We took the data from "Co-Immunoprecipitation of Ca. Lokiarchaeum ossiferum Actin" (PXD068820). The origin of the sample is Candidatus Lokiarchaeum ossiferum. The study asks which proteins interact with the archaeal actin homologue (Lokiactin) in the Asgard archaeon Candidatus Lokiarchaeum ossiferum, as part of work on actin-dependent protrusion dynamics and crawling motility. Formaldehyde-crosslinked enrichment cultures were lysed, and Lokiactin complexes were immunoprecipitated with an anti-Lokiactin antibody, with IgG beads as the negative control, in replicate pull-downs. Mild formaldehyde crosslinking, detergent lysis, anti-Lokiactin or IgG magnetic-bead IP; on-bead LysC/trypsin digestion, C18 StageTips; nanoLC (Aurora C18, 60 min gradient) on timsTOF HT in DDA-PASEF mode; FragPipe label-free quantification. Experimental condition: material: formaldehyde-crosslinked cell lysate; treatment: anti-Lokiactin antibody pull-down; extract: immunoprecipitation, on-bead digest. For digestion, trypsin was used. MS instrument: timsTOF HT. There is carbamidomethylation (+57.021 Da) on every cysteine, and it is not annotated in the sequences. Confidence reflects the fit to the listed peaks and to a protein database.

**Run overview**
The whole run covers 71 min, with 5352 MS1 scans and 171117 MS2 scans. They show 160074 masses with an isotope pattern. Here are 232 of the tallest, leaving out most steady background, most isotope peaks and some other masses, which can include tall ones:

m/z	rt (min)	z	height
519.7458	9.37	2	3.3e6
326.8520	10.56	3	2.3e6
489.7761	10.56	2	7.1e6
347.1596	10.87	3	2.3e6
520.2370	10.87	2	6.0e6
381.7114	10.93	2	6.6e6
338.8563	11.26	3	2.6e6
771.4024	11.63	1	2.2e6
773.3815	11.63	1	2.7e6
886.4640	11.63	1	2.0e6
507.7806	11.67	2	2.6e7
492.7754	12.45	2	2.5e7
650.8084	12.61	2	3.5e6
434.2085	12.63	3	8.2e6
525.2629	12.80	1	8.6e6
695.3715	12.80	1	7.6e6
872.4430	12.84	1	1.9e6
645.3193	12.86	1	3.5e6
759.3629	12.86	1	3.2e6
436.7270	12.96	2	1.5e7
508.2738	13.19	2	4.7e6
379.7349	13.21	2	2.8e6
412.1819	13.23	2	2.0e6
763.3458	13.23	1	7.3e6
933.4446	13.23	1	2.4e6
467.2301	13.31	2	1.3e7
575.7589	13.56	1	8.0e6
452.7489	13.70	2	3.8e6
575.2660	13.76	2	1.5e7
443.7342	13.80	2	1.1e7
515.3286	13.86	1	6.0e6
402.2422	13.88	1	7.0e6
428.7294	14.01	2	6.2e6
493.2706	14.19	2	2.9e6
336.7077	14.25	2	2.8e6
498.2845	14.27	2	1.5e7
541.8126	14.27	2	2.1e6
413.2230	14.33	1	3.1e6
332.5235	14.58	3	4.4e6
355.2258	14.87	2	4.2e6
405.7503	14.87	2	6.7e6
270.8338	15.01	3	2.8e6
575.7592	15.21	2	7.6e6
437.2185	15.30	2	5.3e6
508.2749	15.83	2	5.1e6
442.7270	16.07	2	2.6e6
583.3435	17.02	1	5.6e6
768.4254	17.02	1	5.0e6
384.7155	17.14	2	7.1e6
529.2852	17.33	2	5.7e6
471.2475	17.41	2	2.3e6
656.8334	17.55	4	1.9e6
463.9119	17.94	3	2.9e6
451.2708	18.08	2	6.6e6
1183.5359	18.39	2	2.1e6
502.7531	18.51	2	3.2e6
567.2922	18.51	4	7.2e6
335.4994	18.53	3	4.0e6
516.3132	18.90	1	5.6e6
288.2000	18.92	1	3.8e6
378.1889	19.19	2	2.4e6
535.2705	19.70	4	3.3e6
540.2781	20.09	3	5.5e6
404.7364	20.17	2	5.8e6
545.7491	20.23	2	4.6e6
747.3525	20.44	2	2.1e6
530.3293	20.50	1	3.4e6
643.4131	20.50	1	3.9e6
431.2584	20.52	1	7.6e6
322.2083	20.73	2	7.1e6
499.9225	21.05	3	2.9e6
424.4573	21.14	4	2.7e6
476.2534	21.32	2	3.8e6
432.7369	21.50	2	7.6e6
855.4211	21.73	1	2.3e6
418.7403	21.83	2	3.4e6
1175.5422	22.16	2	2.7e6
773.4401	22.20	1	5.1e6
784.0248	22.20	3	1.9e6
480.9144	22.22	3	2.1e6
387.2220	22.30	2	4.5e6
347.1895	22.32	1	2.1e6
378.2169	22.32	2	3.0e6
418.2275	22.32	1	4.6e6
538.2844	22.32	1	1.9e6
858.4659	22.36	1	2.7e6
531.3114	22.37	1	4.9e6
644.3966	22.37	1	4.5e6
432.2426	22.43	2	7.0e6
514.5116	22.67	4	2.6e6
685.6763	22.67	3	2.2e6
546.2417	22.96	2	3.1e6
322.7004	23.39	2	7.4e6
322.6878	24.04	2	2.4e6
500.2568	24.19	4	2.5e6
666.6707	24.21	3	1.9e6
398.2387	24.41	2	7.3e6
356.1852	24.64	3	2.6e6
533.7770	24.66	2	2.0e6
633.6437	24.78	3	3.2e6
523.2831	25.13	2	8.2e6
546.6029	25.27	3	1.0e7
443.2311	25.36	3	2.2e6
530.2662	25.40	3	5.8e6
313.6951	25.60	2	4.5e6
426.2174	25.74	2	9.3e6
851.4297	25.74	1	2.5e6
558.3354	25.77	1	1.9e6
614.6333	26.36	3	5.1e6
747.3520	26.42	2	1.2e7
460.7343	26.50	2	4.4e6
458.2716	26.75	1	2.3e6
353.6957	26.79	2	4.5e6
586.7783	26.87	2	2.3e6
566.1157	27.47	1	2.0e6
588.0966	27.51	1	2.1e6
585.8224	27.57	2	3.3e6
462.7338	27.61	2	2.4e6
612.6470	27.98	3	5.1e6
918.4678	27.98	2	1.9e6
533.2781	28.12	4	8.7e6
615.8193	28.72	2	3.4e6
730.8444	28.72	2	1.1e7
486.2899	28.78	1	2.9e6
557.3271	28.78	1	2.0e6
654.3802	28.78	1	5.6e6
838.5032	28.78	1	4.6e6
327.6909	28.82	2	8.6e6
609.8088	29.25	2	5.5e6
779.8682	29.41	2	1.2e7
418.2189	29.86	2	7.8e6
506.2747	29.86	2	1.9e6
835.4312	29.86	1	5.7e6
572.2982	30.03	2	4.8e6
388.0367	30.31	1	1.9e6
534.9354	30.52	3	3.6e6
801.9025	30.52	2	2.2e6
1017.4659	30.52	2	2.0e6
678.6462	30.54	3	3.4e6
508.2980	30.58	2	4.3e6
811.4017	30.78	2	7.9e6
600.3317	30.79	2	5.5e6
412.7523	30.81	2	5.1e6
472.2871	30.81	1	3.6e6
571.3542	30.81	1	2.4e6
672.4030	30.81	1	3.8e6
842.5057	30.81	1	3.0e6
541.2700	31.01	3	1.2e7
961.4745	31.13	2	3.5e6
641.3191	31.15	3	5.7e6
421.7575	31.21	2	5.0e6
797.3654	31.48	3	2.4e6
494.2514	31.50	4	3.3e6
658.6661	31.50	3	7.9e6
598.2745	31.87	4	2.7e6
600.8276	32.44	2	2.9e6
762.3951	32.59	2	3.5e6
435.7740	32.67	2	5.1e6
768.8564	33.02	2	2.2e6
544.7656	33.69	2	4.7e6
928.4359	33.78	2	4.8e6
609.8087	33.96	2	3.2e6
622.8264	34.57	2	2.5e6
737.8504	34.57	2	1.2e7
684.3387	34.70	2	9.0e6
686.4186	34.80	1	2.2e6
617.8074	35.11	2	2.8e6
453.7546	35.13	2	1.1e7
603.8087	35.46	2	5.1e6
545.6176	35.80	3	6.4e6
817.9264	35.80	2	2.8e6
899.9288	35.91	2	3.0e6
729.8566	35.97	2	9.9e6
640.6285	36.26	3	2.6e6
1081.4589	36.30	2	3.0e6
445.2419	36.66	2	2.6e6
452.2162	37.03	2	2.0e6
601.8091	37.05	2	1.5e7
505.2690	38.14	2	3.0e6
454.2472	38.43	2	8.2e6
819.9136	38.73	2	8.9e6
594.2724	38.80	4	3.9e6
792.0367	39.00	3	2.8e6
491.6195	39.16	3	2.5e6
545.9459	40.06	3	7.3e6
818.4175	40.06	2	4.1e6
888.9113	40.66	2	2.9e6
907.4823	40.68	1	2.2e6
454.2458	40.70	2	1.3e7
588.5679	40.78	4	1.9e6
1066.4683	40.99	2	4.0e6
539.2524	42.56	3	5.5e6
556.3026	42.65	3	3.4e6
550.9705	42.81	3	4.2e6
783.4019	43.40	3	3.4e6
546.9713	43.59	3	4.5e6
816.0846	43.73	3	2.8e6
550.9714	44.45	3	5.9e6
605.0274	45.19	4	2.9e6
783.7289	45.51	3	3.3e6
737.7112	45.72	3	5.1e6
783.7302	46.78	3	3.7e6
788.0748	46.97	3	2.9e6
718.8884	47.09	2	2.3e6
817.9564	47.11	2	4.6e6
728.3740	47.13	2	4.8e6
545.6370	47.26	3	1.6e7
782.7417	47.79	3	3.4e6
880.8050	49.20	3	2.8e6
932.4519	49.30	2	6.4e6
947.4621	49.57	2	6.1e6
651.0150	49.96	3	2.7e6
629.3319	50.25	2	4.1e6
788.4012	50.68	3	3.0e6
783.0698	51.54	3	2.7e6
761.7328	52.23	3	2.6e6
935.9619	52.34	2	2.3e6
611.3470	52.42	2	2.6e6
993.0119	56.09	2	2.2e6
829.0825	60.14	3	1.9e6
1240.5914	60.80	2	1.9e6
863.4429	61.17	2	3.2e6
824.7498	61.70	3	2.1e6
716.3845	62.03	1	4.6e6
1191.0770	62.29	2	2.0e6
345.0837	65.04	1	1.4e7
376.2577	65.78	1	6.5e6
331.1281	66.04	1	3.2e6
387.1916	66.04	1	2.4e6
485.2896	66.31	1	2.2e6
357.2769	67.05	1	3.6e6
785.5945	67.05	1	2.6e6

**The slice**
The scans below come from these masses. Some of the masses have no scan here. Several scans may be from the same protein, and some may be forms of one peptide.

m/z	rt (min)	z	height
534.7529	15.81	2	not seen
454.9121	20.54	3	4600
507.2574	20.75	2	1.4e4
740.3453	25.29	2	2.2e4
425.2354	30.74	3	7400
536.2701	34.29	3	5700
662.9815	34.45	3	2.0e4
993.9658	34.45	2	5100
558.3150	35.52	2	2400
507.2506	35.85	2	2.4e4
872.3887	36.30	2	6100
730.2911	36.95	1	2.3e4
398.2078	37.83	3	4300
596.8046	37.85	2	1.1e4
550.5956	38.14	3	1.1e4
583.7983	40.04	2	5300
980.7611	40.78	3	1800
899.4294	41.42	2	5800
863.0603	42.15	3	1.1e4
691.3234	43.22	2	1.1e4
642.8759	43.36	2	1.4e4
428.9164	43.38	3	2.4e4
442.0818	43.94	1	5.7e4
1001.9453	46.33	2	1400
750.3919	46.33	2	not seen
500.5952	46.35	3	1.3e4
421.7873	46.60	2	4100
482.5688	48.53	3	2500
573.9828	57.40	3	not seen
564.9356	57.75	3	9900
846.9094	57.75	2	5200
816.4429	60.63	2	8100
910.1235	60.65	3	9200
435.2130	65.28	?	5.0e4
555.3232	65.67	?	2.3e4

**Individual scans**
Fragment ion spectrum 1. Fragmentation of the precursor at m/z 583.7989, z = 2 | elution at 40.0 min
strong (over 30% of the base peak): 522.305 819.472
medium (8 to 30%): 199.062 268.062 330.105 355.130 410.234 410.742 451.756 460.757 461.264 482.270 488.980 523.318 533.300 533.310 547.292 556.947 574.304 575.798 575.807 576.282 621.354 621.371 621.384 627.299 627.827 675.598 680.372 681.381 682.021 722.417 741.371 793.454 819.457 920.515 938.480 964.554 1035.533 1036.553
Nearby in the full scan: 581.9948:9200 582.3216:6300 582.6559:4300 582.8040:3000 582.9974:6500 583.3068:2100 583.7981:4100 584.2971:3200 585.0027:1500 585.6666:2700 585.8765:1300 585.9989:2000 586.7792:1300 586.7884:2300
Proposed sequence: MDTPTVAYLR, probability 0.99
Ion assignments:
y7++ 410.234
y8-H2O++ 451.756
y8++ 460.757
y4 522.305
y5 621.371
y6 722.417
y7 819.472
y8 920.515
y9 1035.533

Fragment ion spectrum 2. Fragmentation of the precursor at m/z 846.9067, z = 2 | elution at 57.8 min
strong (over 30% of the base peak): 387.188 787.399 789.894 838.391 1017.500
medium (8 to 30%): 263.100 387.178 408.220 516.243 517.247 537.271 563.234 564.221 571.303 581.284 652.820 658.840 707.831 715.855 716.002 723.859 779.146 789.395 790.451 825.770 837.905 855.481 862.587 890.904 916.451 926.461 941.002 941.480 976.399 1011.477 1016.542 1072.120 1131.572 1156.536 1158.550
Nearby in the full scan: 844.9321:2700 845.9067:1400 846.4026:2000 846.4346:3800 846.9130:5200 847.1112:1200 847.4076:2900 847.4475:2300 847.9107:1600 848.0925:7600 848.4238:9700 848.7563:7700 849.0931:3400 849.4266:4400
Proposed sequence: DFNWLTEHIENFK, probability 0.99
Ion assignments:
b2 263.100
y3 408.220
y4 537.271
b4 563.234
y10++ 658.840
y11++ 715.855
y6 787.399
y12++ 789.395
precursor-H2O++ 837.905
precursor-NH3++ 838.391
y7 916.451
y8 1017.500
b9 1156.536

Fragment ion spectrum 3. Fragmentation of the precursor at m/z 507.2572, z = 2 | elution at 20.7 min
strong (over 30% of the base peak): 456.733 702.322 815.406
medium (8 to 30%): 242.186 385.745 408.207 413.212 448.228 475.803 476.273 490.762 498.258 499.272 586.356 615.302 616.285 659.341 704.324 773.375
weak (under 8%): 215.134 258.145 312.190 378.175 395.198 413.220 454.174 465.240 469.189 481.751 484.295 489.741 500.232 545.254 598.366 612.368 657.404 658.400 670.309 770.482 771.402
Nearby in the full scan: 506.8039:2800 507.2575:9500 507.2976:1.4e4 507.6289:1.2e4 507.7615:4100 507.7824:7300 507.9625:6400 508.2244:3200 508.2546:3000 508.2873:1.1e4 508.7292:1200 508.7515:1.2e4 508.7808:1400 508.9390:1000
Proposed sequence: TPLSAMHEK, probability 0.99
Ion assignments:
y2-H2O 258.145
b3 312.190
y3-H2O 395.198
y7++ 408.207
y3 413.212
y8++ 456.733
int AMHE 469.189
y6 702.322
y7 815.406

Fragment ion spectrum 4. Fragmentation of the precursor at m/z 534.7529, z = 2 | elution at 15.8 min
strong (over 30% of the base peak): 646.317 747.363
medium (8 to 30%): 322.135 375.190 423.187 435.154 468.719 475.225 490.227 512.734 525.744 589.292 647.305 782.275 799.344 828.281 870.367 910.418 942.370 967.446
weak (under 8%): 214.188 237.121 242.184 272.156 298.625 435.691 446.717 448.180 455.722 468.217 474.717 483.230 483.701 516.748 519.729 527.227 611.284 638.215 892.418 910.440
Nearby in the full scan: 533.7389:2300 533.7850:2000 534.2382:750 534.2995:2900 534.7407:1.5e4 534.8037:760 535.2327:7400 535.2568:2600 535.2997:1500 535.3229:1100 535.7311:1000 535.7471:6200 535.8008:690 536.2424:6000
Proposed sequence: TGYTGVDNNK, probability 0.99
Ion assignments:
b3 322.135
b4 423.187
y8-H2O++ 446.717
y8++ 455.722
y9-H2O++ 475.225
y4 490.227
precursor-H2O++ 525.744
y5 589.292
y6 646.317
y7 747.363
y8-H2O 892.418
y8 910.418
y9 967.446

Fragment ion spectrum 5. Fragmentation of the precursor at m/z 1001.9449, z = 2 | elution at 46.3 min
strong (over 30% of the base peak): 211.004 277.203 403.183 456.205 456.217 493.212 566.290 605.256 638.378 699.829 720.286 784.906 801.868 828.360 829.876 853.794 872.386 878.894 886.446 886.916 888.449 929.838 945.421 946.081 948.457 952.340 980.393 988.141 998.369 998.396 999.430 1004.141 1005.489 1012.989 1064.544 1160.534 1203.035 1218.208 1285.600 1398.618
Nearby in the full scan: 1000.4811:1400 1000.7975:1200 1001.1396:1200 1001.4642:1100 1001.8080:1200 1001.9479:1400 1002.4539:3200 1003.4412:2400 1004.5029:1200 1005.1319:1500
Proposed sequence: ETATAMDFMGGDINESVSK, probability 0.90
Ion assignments:
b4 403.183
b5-H2O 456.205
b6 605.256
b7 720.286
y9 948.457
b9-H2O 980.393
b9 998.396
y10 1005.489
y13 1398.618

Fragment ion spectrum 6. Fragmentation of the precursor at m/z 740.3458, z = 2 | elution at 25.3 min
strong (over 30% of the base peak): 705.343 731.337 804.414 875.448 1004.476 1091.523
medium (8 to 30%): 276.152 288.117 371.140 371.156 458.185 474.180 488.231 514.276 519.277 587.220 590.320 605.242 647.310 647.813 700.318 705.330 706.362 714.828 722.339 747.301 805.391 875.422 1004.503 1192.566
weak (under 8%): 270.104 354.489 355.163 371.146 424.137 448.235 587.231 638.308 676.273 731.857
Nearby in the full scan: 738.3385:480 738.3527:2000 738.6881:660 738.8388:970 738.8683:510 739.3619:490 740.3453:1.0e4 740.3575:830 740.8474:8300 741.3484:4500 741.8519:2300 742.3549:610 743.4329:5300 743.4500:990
Proposed sequence: GETTSEAVDAATAEK, probability 0.75
Ion assignments:
b3-H2O 270.104
y2 276.152
b3 288.117
b4-H2O 371.156
y4 448.235
b5-H2O 458.185
y5 519.277
b6-H2O 587.231
y6 590.320
b6 605.242
y13-H2O++ 638.308
y13++ 647.310
y13++ 13C 647.813
b7 676.273
y7 705.343
precursor-H2O++ 731.337
y8 804.414
y9 875.448
y10 1004.503
y11 1091.523
y12 1192.566

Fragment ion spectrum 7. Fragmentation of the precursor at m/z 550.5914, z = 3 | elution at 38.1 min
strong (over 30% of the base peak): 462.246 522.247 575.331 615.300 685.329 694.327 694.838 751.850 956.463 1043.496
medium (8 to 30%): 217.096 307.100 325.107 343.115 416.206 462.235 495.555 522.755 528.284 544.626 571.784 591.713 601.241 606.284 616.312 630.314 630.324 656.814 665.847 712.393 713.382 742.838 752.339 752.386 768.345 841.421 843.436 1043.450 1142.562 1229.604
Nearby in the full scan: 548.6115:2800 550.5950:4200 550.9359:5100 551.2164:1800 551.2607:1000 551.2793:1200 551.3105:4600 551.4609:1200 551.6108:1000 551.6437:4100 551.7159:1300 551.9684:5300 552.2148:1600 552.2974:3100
Proposed sequence: FDGTSVSDEHLWTR, probability 0.99
Ion assignments:
y3 462.246
y8++ 522.247
y9++ 571.784
y4 575.331
y10-H2O++ 606.284
y10++ 615.300
y11-H2O++ 656.814
y12-H2O++ 685.329
y12++ 694.327
y5 712.393
y13-H2O++ 742.838
y13++ 751.850
y6 841.421
y7 956.463
y8 1043.496
y9 1142.562
y10 1229.604

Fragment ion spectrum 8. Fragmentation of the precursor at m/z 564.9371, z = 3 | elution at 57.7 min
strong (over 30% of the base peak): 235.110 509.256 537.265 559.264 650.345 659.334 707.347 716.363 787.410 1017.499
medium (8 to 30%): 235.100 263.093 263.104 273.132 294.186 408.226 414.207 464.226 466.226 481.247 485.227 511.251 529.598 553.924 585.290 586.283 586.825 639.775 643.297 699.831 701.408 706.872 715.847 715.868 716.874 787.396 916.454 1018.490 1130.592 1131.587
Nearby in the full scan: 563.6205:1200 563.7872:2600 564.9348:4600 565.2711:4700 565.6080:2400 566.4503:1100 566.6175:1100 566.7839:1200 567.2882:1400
Same neutral mass as scan 2, in a different charge state and at about the same time. The peaks in common include scan 2's b2, y3, y4, y6, y7, y8 and y11++.
Proposed sequence: DFNWLTEHIENFK, probability 0.99
Ion assignments:
a2 235.110
b2 263.104
y2 294.186
y3 408.226
y8++ 509.256
y4 537.265
precursor-NH3+++ 559.264
b10++ 643.297
y5 650.345
y11-NH3++ 707.347
y11++ 715.847
y6 787.410
y7 916.454
y8 1017.499
y9 1130.592

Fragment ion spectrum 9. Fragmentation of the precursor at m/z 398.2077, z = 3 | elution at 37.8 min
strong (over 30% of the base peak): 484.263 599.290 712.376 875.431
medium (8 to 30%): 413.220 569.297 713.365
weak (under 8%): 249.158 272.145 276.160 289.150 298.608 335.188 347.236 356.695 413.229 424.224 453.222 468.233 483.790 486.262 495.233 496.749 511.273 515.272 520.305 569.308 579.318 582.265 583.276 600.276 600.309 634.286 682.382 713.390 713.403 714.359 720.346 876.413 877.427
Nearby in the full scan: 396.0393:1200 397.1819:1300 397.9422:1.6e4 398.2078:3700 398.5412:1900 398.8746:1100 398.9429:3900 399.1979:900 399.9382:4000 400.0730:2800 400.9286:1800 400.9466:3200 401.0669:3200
Proposed sequence: FGIYIDAHTR, probability 0.99
Ion assignments:
y6++ 356.695
y3 413.229
y4 484.263
y5-NH3 582.265
y5 599.290
y6 712.376
y7 875.431

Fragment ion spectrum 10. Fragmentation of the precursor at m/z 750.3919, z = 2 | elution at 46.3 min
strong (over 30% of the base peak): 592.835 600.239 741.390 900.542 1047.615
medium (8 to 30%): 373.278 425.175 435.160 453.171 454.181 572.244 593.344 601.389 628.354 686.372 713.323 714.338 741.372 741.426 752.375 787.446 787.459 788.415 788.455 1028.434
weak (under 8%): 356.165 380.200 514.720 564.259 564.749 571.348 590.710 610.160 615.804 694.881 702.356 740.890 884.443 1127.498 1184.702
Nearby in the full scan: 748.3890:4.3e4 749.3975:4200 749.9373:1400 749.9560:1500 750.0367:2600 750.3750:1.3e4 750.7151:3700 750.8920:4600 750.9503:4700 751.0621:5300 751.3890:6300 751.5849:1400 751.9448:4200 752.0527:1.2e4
Proposed sequence: EDAHFIGEEVLLK, probability 0.99
Ion assignments:
y3 373.278
a4 425.175
b4-H2O 435.160
b4 453.171
b9++ 514.720
b10++ 564.259
a5 572.244
y10++ 592.835
b5 600.239
y5 601.389
y11++ 628.354
b6 713.323
precursor-H2O++ 741.390
y7 787.459
y8 900.542
b9 1028.434
y9 1047.615
b10 1127.498

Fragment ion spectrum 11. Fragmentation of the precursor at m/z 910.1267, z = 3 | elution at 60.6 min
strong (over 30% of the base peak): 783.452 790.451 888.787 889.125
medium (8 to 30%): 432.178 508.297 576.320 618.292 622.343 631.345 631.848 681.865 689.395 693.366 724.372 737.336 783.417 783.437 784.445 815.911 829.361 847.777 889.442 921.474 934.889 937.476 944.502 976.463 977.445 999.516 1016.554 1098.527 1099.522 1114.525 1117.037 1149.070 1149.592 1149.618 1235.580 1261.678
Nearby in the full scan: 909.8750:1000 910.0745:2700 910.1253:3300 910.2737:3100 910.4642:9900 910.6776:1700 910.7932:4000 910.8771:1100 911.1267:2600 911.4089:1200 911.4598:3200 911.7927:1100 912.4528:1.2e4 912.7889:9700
Proposed sequence: (ac)-M(ox)EIEATHNAILLVHFEEGQFVSR, probability 0.90
Ion assignments:
b3 432.178
y4 508.297
y10++ 618.292
y6 693.366
y12++ 724.372
b14++ 815.911
precursor-CH4SO+++ 888.787
precursor-CH4SO+++ 13C 889.125
b15++ 889.442
y16-NH3++ 921.474
y9 1098.527
y20++ 1149.070
y10 1235.580

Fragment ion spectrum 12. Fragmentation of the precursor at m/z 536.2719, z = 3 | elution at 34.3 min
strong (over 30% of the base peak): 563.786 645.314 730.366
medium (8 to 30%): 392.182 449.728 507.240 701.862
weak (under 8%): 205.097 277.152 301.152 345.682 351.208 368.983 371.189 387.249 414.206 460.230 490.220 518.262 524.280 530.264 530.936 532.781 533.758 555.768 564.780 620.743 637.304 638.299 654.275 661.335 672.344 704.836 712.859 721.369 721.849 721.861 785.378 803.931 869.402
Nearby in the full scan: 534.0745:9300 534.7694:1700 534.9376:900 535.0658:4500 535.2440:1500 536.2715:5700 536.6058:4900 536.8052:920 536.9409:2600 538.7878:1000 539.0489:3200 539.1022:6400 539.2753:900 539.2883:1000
Proposed sequence: FGIYIDAHTREER, probability 0.99
Ion assignments:
b2 205.097
int IY 277.152
y5++ 345.682
int YID 392.182
y6++ 414.206
y7++ 449.728
y8++ 507.240
precursor-H2O+++ 530.264
y9++ 563.786
y10++ 645.314
y5-H2O 672.344
y11++ 701.862
y12-H2O++ 721.369
y12-NH3++ 721.849
y12++ 730.366

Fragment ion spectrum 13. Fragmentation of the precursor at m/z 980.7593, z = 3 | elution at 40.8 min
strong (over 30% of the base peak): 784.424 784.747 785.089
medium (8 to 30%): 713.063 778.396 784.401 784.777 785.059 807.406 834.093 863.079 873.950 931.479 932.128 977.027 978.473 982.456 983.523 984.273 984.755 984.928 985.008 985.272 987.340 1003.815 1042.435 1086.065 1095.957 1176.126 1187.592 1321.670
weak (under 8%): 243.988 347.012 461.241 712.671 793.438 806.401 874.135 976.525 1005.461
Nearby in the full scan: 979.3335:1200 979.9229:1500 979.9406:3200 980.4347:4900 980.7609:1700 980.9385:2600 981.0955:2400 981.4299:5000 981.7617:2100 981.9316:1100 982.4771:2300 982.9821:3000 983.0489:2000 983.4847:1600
Proposed sequence: no confident match

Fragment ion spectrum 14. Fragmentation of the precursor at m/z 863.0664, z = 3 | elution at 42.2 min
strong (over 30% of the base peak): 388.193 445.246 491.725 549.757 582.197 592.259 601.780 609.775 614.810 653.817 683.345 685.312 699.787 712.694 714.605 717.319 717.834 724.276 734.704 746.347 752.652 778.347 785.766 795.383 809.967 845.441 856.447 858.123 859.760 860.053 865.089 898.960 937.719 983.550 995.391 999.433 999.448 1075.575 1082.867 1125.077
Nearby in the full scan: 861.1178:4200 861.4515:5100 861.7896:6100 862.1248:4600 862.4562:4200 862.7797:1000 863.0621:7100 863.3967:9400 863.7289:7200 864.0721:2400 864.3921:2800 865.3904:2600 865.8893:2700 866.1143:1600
Proposed sequence: no reliable match

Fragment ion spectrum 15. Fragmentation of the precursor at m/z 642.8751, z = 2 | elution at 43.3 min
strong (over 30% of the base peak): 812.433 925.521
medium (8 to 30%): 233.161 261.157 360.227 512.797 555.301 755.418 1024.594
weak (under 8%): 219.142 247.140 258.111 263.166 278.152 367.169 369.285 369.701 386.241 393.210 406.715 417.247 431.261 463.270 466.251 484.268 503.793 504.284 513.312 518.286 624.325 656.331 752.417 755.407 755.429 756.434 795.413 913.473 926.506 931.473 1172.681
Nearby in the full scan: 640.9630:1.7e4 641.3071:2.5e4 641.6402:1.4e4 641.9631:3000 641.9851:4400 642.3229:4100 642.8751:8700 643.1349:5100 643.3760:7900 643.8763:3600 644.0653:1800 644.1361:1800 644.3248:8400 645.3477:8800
Proposed sequence: IFVIGLSAAHTR, probability 0.99
Ion assignments:
a2 233.161
b2 261.157
b3 360.227
y7-NH3++ 369.701
y8++ 406.715
int FVIG 417.247
y9++ 463.270
y4-H2O 466.251
y4 484.268
y10-H2O++ 503.793
y10-NH3++ 504.284
y10++ 512.797
y5 555.301
y6-H2O 624.325
y7 755.418
y8-NH3 795.413
y8 812.433
y9 925.521
y10 1024.594

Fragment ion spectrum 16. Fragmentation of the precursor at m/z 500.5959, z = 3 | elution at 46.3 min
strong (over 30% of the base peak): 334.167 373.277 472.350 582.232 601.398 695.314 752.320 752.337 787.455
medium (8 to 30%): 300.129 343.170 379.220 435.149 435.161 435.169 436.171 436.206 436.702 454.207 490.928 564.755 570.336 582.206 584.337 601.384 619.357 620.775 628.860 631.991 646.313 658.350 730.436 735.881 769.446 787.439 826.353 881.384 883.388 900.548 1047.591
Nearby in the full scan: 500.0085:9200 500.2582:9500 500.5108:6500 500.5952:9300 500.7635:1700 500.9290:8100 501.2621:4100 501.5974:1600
The same neutral mass as scan 10, in a different charge state and at about the same time. Shared peaks include scan 10's y3, y5, y7, y8 and y9.
Proposed sequence: EDAHFIGEEVLLK, probability 0.99
Ion assignments:
y3 373.277
b4-H2O 435.161
y4 472.350
b5-H2O 582.232
y5 601.398
y11-H2O++ 619.357
b6-H2O 695.314
y6 730.436
b7-H2O 752.337
y7-H2O 769.446
y7 787.455
b8-H2O 881.384
y8 900.548
y9 1047.591

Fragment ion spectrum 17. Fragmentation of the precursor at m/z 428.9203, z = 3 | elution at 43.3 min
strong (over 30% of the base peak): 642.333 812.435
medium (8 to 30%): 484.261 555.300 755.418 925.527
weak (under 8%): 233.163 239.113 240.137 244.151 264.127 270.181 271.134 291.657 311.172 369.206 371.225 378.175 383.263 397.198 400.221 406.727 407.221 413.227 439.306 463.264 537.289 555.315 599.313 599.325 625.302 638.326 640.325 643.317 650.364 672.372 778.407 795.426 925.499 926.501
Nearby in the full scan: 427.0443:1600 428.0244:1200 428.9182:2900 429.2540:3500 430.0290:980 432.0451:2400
Same neutral mass as scan 15, at another charge and at about the same time. Recurring here: that scan's y4, y5, y7, y8, y9 and y9++.
Proposed sequence: IFVIGLSAAHTR, probability 0.99
Ion assignments:
a2 233.163
int HT 239.113
int VIG 270.181
y7-H2O++ 369.206
int VIGL 383.263
y8++ 406.727
y3 413.227
y9++ 463.264
y4 484.261
y5-H2O 537.289
y5 555.300
y6-NH3 625.302
y6 642.333
y7 755.418
y8 812.435
y9 925.527

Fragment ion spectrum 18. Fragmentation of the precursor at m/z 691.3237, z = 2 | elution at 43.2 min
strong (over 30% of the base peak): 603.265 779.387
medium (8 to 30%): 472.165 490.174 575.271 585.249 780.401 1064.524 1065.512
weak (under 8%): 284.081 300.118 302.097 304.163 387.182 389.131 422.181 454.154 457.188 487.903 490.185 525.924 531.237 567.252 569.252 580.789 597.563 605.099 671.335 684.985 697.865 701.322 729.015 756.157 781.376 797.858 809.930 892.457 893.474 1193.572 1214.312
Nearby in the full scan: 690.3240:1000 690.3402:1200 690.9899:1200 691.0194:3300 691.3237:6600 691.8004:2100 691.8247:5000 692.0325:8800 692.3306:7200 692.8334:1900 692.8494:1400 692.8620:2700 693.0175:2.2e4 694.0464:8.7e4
Proposed sequence: TSEGDIPIFCSR, probability 0.99
Ion assignments:
b3-H2O 300.118
int EGD 302.097
int SEGD 389.131
y3 422.181
b5-H2O 472.165
b5 490.174
y4 569.252
a6 575.271
b6-H2O 585.249
b6 603.265
y6 779.387
y7 892.457
y9 1064.524
y10 1193.572

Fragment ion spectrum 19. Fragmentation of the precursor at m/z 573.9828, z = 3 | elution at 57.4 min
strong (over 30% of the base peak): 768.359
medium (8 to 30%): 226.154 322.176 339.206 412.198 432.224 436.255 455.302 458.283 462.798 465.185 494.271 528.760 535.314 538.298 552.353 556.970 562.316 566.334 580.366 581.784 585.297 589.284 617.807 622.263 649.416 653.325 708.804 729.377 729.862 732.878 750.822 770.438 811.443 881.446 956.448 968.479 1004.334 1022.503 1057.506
Proposed sequence: VKPLNISSLDDMFLK, probability 0.90
Ion assignments:
y7-H2O++ 432.224
b5-NH3 535.314
y4 538.298
b5 552.353
y5 653.325
y6 768.359
y7 881.446
y8 968.479

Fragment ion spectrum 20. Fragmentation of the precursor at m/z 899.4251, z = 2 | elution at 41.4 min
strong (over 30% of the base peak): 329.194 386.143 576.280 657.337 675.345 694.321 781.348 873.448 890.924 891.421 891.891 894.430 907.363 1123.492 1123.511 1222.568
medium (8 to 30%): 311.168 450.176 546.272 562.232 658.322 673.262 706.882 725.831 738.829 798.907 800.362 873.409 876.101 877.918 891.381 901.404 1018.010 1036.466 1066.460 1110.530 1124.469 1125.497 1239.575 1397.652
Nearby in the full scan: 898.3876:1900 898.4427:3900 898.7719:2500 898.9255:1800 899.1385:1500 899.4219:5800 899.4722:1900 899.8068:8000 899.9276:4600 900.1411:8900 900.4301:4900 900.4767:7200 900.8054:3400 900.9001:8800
Proposed sequence: NSFNLVSYQAEDTPGR, probability 0.90
Ion assignments:
y3 329.194
b5 576.280
b6-H2O 657.337
b6-NH3 658.322
b6 675.345
y8 873.409
precursor-NH3++ 890.924
precursor-NH3++ 13C 891.421
y9 1036.466
y10 1123.492
y11 1222.568

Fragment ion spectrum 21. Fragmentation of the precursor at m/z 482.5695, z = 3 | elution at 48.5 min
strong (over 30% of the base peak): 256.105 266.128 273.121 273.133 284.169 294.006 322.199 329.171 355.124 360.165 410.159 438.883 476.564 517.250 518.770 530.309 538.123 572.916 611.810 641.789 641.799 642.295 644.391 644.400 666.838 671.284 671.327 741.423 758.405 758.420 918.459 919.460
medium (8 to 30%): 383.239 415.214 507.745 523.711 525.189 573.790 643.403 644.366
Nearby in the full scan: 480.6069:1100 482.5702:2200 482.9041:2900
Proposed sequence: NWLNCDLFVHK, probability 0.99
Ion assignments:
a2 273.133
y2 284.169
y5++ 322.199
y3 383.239
precursor-H2O+++ 476.564
y8-H2O++ 507.745
y4 530.309
b10-NH3++ 641.789
b10-NH3++ 13C 642.295
y5 643.403
y6 758.420
y7 918.459
y7 13C 919.460

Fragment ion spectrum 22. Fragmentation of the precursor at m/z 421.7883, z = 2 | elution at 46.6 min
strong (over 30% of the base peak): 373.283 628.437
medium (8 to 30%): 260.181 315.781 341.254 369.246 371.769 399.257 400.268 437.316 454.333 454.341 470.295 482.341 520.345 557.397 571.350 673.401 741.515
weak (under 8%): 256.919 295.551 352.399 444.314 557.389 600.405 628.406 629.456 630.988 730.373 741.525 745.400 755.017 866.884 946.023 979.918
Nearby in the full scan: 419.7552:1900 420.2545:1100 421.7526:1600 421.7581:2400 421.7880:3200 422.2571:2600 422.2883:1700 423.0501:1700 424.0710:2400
Proposed sequence: TIALALIK, probability 0.99
Ion assignments:
int IALA 369.246
y3 373.283
b4 399.257
y4 444.314
b5 470.295
y5 557.397
y6 628.437
y7 741.525

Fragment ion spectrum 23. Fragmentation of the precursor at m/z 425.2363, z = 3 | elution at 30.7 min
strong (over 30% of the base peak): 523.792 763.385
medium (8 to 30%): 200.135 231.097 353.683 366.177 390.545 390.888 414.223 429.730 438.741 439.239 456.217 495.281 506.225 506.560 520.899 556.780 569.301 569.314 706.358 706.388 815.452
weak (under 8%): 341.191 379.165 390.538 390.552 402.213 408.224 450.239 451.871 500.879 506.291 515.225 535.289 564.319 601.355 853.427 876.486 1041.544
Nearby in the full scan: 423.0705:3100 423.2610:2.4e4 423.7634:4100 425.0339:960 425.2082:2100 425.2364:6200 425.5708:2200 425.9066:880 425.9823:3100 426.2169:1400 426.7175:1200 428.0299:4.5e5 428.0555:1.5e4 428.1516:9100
Proposed sequence: NIGLIGHIDHGK, probability 0.99
Ion assignments:
y3 341.191
y6++ 353.683
int HID 366.177
y8-H2O++ 429.730
y8++ 438.741
y8++ 13C 439.239
y4 456.217
y9++ 495.281
y10++ 523.792
y5 569.301
y6 706.358
y7 763.385

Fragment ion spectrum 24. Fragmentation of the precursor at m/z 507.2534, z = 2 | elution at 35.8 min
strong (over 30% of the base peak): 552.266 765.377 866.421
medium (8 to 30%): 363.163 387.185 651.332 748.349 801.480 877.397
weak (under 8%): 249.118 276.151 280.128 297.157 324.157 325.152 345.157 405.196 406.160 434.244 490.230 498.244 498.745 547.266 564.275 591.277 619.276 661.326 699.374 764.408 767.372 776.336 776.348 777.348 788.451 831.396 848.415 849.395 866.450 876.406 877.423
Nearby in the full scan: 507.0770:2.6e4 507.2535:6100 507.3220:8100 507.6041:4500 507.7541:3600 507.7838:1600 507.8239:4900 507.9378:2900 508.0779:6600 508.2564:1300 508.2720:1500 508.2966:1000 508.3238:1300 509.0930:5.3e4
Proposed sequence: FTNVFEEK, probability 0.99
Ion assignments:
y2 276.151
b3-H2O 345.157
b3 363.163
y3-H2O 387.185
y3 405.196
int FEE 406.160
int NVFE 490.230
precursor-H2O++ 498.244
precursor-NH3++ 498.745
y4 552.266
y5 651.332
y6-NH3 748.349
y6 765.377
y7-H2O 848.415
y7-NH3 849.395
y7 866.421

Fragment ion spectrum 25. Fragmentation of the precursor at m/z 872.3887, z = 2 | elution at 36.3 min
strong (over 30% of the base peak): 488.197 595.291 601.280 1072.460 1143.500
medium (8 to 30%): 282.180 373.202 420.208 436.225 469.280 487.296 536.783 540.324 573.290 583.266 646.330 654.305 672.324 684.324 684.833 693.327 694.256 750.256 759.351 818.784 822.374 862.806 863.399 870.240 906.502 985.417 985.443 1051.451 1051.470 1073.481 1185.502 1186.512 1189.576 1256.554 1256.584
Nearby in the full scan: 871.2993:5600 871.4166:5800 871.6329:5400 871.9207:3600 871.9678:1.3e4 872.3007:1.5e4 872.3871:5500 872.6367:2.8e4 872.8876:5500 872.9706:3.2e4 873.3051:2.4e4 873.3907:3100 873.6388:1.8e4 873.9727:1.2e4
Proposed sequence: TGEEAIASYEISCDAK, probability 0.90
Ion assignments:
b5 488.197
a6 573.290
b6-H2O 583.266
b6 601.280
b7-H2O 654.305
b7 672.324
y6 693.327
b8 759.351
y7 822.374
precursor-H2O++ 863.399
y8 985.417
b10 1051.451
y9 1072.460
y10 1143.500
y11 1256.584

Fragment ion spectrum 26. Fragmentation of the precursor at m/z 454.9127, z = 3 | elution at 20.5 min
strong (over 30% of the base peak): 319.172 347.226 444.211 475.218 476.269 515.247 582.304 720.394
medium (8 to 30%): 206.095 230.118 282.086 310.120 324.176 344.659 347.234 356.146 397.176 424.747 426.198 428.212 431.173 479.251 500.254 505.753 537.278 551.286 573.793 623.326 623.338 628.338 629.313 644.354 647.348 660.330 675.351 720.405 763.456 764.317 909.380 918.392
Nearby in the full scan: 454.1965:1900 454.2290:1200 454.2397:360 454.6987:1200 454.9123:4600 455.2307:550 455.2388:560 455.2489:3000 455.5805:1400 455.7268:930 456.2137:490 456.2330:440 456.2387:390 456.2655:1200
Proposed sequence: AKEDAKPFETVK, probability 0.99
Ion assignments:
y3 347.226
y7++ 424.747
b4-H2O 426.198
b4 444.211
int PFET 475.218
y4 476.269
b5 515.247
y10-NH3++ 573.793
y10++ 582.304
y5 623.338
y6 720.394

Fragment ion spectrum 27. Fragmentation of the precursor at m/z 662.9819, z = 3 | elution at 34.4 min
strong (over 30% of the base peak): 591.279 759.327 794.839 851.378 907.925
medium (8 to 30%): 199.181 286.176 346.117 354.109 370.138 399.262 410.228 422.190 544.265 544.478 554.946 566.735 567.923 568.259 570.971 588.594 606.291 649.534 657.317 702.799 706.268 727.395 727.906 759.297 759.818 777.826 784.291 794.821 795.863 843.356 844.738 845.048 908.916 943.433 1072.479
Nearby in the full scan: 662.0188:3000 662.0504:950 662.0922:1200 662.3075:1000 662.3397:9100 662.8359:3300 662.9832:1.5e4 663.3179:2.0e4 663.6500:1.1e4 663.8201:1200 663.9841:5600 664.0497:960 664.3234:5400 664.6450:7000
Proposed sequence: TAIIANCATIDHDPSEMK, probability 0.90
Ion assignments:
b3 286.176
int ANC 346.117
b4 399.262
y7++ 422.190
y15+++ 567.923
y5 591.279
precursor-NH3+++ 657.317
y13++ 759.327
y14++ 794.839
y7 843.356
y15++ 851.378
y16++ 907.925
y17++ 943.433

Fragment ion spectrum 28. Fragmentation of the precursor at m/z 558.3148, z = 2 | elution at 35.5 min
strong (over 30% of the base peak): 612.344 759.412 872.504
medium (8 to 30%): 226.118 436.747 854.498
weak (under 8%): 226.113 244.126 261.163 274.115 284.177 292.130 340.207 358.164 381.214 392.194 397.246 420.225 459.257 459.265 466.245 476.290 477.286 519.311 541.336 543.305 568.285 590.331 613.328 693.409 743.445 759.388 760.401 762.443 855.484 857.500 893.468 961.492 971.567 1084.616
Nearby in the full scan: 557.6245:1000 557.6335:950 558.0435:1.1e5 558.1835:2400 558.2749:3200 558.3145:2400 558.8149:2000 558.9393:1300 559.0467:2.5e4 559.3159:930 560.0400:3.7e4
Proposed sequence: GSVLFGSALHK, probability 0.99
Ion assignments:
b3-H2O 226.118
b3 244.126
y2 284.177
int FGS 292.130
y8++ 436.747
y9-H2O++ 477.286
y6 612.344
y7 759.412
y8-H2O 854.498
y8-NH3 855.484
y8 872.504
y9 971.567

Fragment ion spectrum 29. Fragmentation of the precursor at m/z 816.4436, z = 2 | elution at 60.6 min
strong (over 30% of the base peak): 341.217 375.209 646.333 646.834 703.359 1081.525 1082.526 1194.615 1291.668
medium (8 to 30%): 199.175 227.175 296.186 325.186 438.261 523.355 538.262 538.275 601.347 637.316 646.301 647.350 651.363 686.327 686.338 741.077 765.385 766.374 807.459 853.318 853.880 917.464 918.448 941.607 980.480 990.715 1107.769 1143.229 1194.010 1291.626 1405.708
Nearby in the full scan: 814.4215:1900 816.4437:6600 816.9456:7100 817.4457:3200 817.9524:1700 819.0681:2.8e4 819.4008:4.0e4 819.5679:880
Proposed sequence: LLNPLTDVDLYPMK, probability 0.99
Ion assignments:
b2 227.175
int LNP 325.186
b3 341.217
y3 375.209
y4 538.275
y11++ 646.333
y5 651.363
y12++ 703.359
y6 766.374
y8 980.480
y9 1081.525
y10 1194.615
y11 1291.668
y12 1405.708

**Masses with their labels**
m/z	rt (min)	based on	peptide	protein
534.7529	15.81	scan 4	TGYTGVDNNK	aminomethyltransferase (A0ABY6HRW2)
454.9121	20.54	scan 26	AKEDAKPFETVK	Elongation factor 2 (A0ABY6HYS0)
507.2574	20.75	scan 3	TPLSAMHEK	aminomethyltransferase (A0ABY6HRW2)
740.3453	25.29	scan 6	GETTSEAVDAATAEK (uncertain)	-
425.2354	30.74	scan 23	NIGLIGHIDHGK	Elongation factor 2 (A0ABY6HYS0)
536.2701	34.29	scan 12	FGIYIDAHTREER	Response regulator (A0ABY6HN35)
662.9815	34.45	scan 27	TAIIANCATIDHDPSEMK	dTDP-4-dehydrorhamnose 3,5-epimerase (A0ABY6I012)
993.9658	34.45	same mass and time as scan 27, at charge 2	TAIIANCATIDHDPSEMK	dTDP-4-dehydrorhamnose 3,5-epimerase (A0ABY6I012)
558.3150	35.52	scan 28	GSVLFGSALHK	Elongation factor 2 (A0ABY6HYS0)
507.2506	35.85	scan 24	FTNVFEEK	Response regulator (A0ABY6HN35)
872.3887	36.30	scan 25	TGEEAIASYEISCDAK	aminomethyltransferase (A0ABY6HRW2)
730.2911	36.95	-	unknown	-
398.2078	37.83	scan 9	FGIYIDAHTR	Response regulator (A0ABY6HN35)
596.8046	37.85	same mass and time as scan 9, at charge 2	FGIYIDAHTR	Response regulator (A0ABY6HN35)
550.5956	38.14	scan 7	FDGTSVSDEHLWTR	aminomethyltransferase (A0ABY6HRW2)
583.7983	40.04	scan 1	MDTPTVAYLR	Elongation factor 2 (A0ABY6HYS0)
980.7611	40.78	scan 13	unknown	-
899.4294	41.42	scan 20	NSFNLVSYQAEDTPGR	Ribonuclease J (A0ABY6HSI3)
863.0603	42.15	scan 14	unknown	-
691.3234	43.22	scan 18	TSEGDIPIFCSR	aminomethyltransferase (A0ABY6HRW2)
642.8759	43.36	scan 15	IFVIGLSAAHTR	Response regulator (A0ABY6HN35)
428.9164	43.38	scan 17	IFVIGLSAAHTR	Response regulator (A0ABY6HN35)
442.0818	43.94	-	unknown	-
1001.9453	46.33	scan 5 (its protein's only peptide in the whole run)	ETATAMDFMGGDINESVSK	3-phenylpropionate-dihydrodiol/cinnamic acid-dihydrodiol dehydrogenase (A0ABY6HVJ1) (rests on one peptide)
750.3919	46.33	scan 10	EDAHFIGEEVLLK	aminomethyltransferase (A0ABY6HRW2)
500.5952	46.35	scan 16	EDAHFIGEEVLLK	aminomethyltransferase (A0ABY6HRW2)
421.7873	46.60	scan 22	TIALALIK	aminomethyltransferase (A0ABY6HRW2)
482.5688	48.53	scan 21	NWLNCDLFVHK	Response regulator (A0ABY6HN35)
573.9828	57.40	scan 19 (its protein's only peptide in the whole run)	VKPLNISSLDDMFLK	HTH asnC-type domain-containing protein (A0ABY6HVY7) (rests on one peptide)
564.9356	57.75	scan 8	DFNWLTEHIENFK	aminomethyltransferase (A0ABY6HRW2)
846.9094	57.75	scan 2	DFNWLTEHIENFK	aminomethyltransferase (A0ABY6HRW2)
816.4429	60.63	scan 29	LLNPLTDVDLYPMK	aminomethyltransferase (A0ABY6HRW2)
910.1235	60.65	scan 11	(ac)-M(ox)EIEATHNAILLVHFEEGQFVSR	Response regulator (A0ABY6HN35)
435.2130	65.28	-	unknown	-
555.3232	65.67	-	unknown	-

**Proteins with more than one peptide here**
- Scans 1, 23, 26 and 28: 4 peptides of Elongation factor 2 (NEF87_004973, A0ABY6HYS0). These scans cover residues 23-34, 201-211, 379-390 and 499-508 of its 763 residues.
- Scans 2, 3, 4, 7, 8, 10, 16, 18, 22, 25 and 29: 9 peptides of aminomethyltransferase (NEF87_002430, A0ABY6HRW2). These scans cover residues 7-15, 32-45, 126-138, 161-174, 185-222, 279-291 and 340-347 of its 379 residues.
- Scans 9, 11, 12, 15, 17, 21 and 24: 6 peptides of Response regulator (NEF87_001210, A0ABY6HN35). These scans cover residues 1-31 and 83-118 of its 152 residues.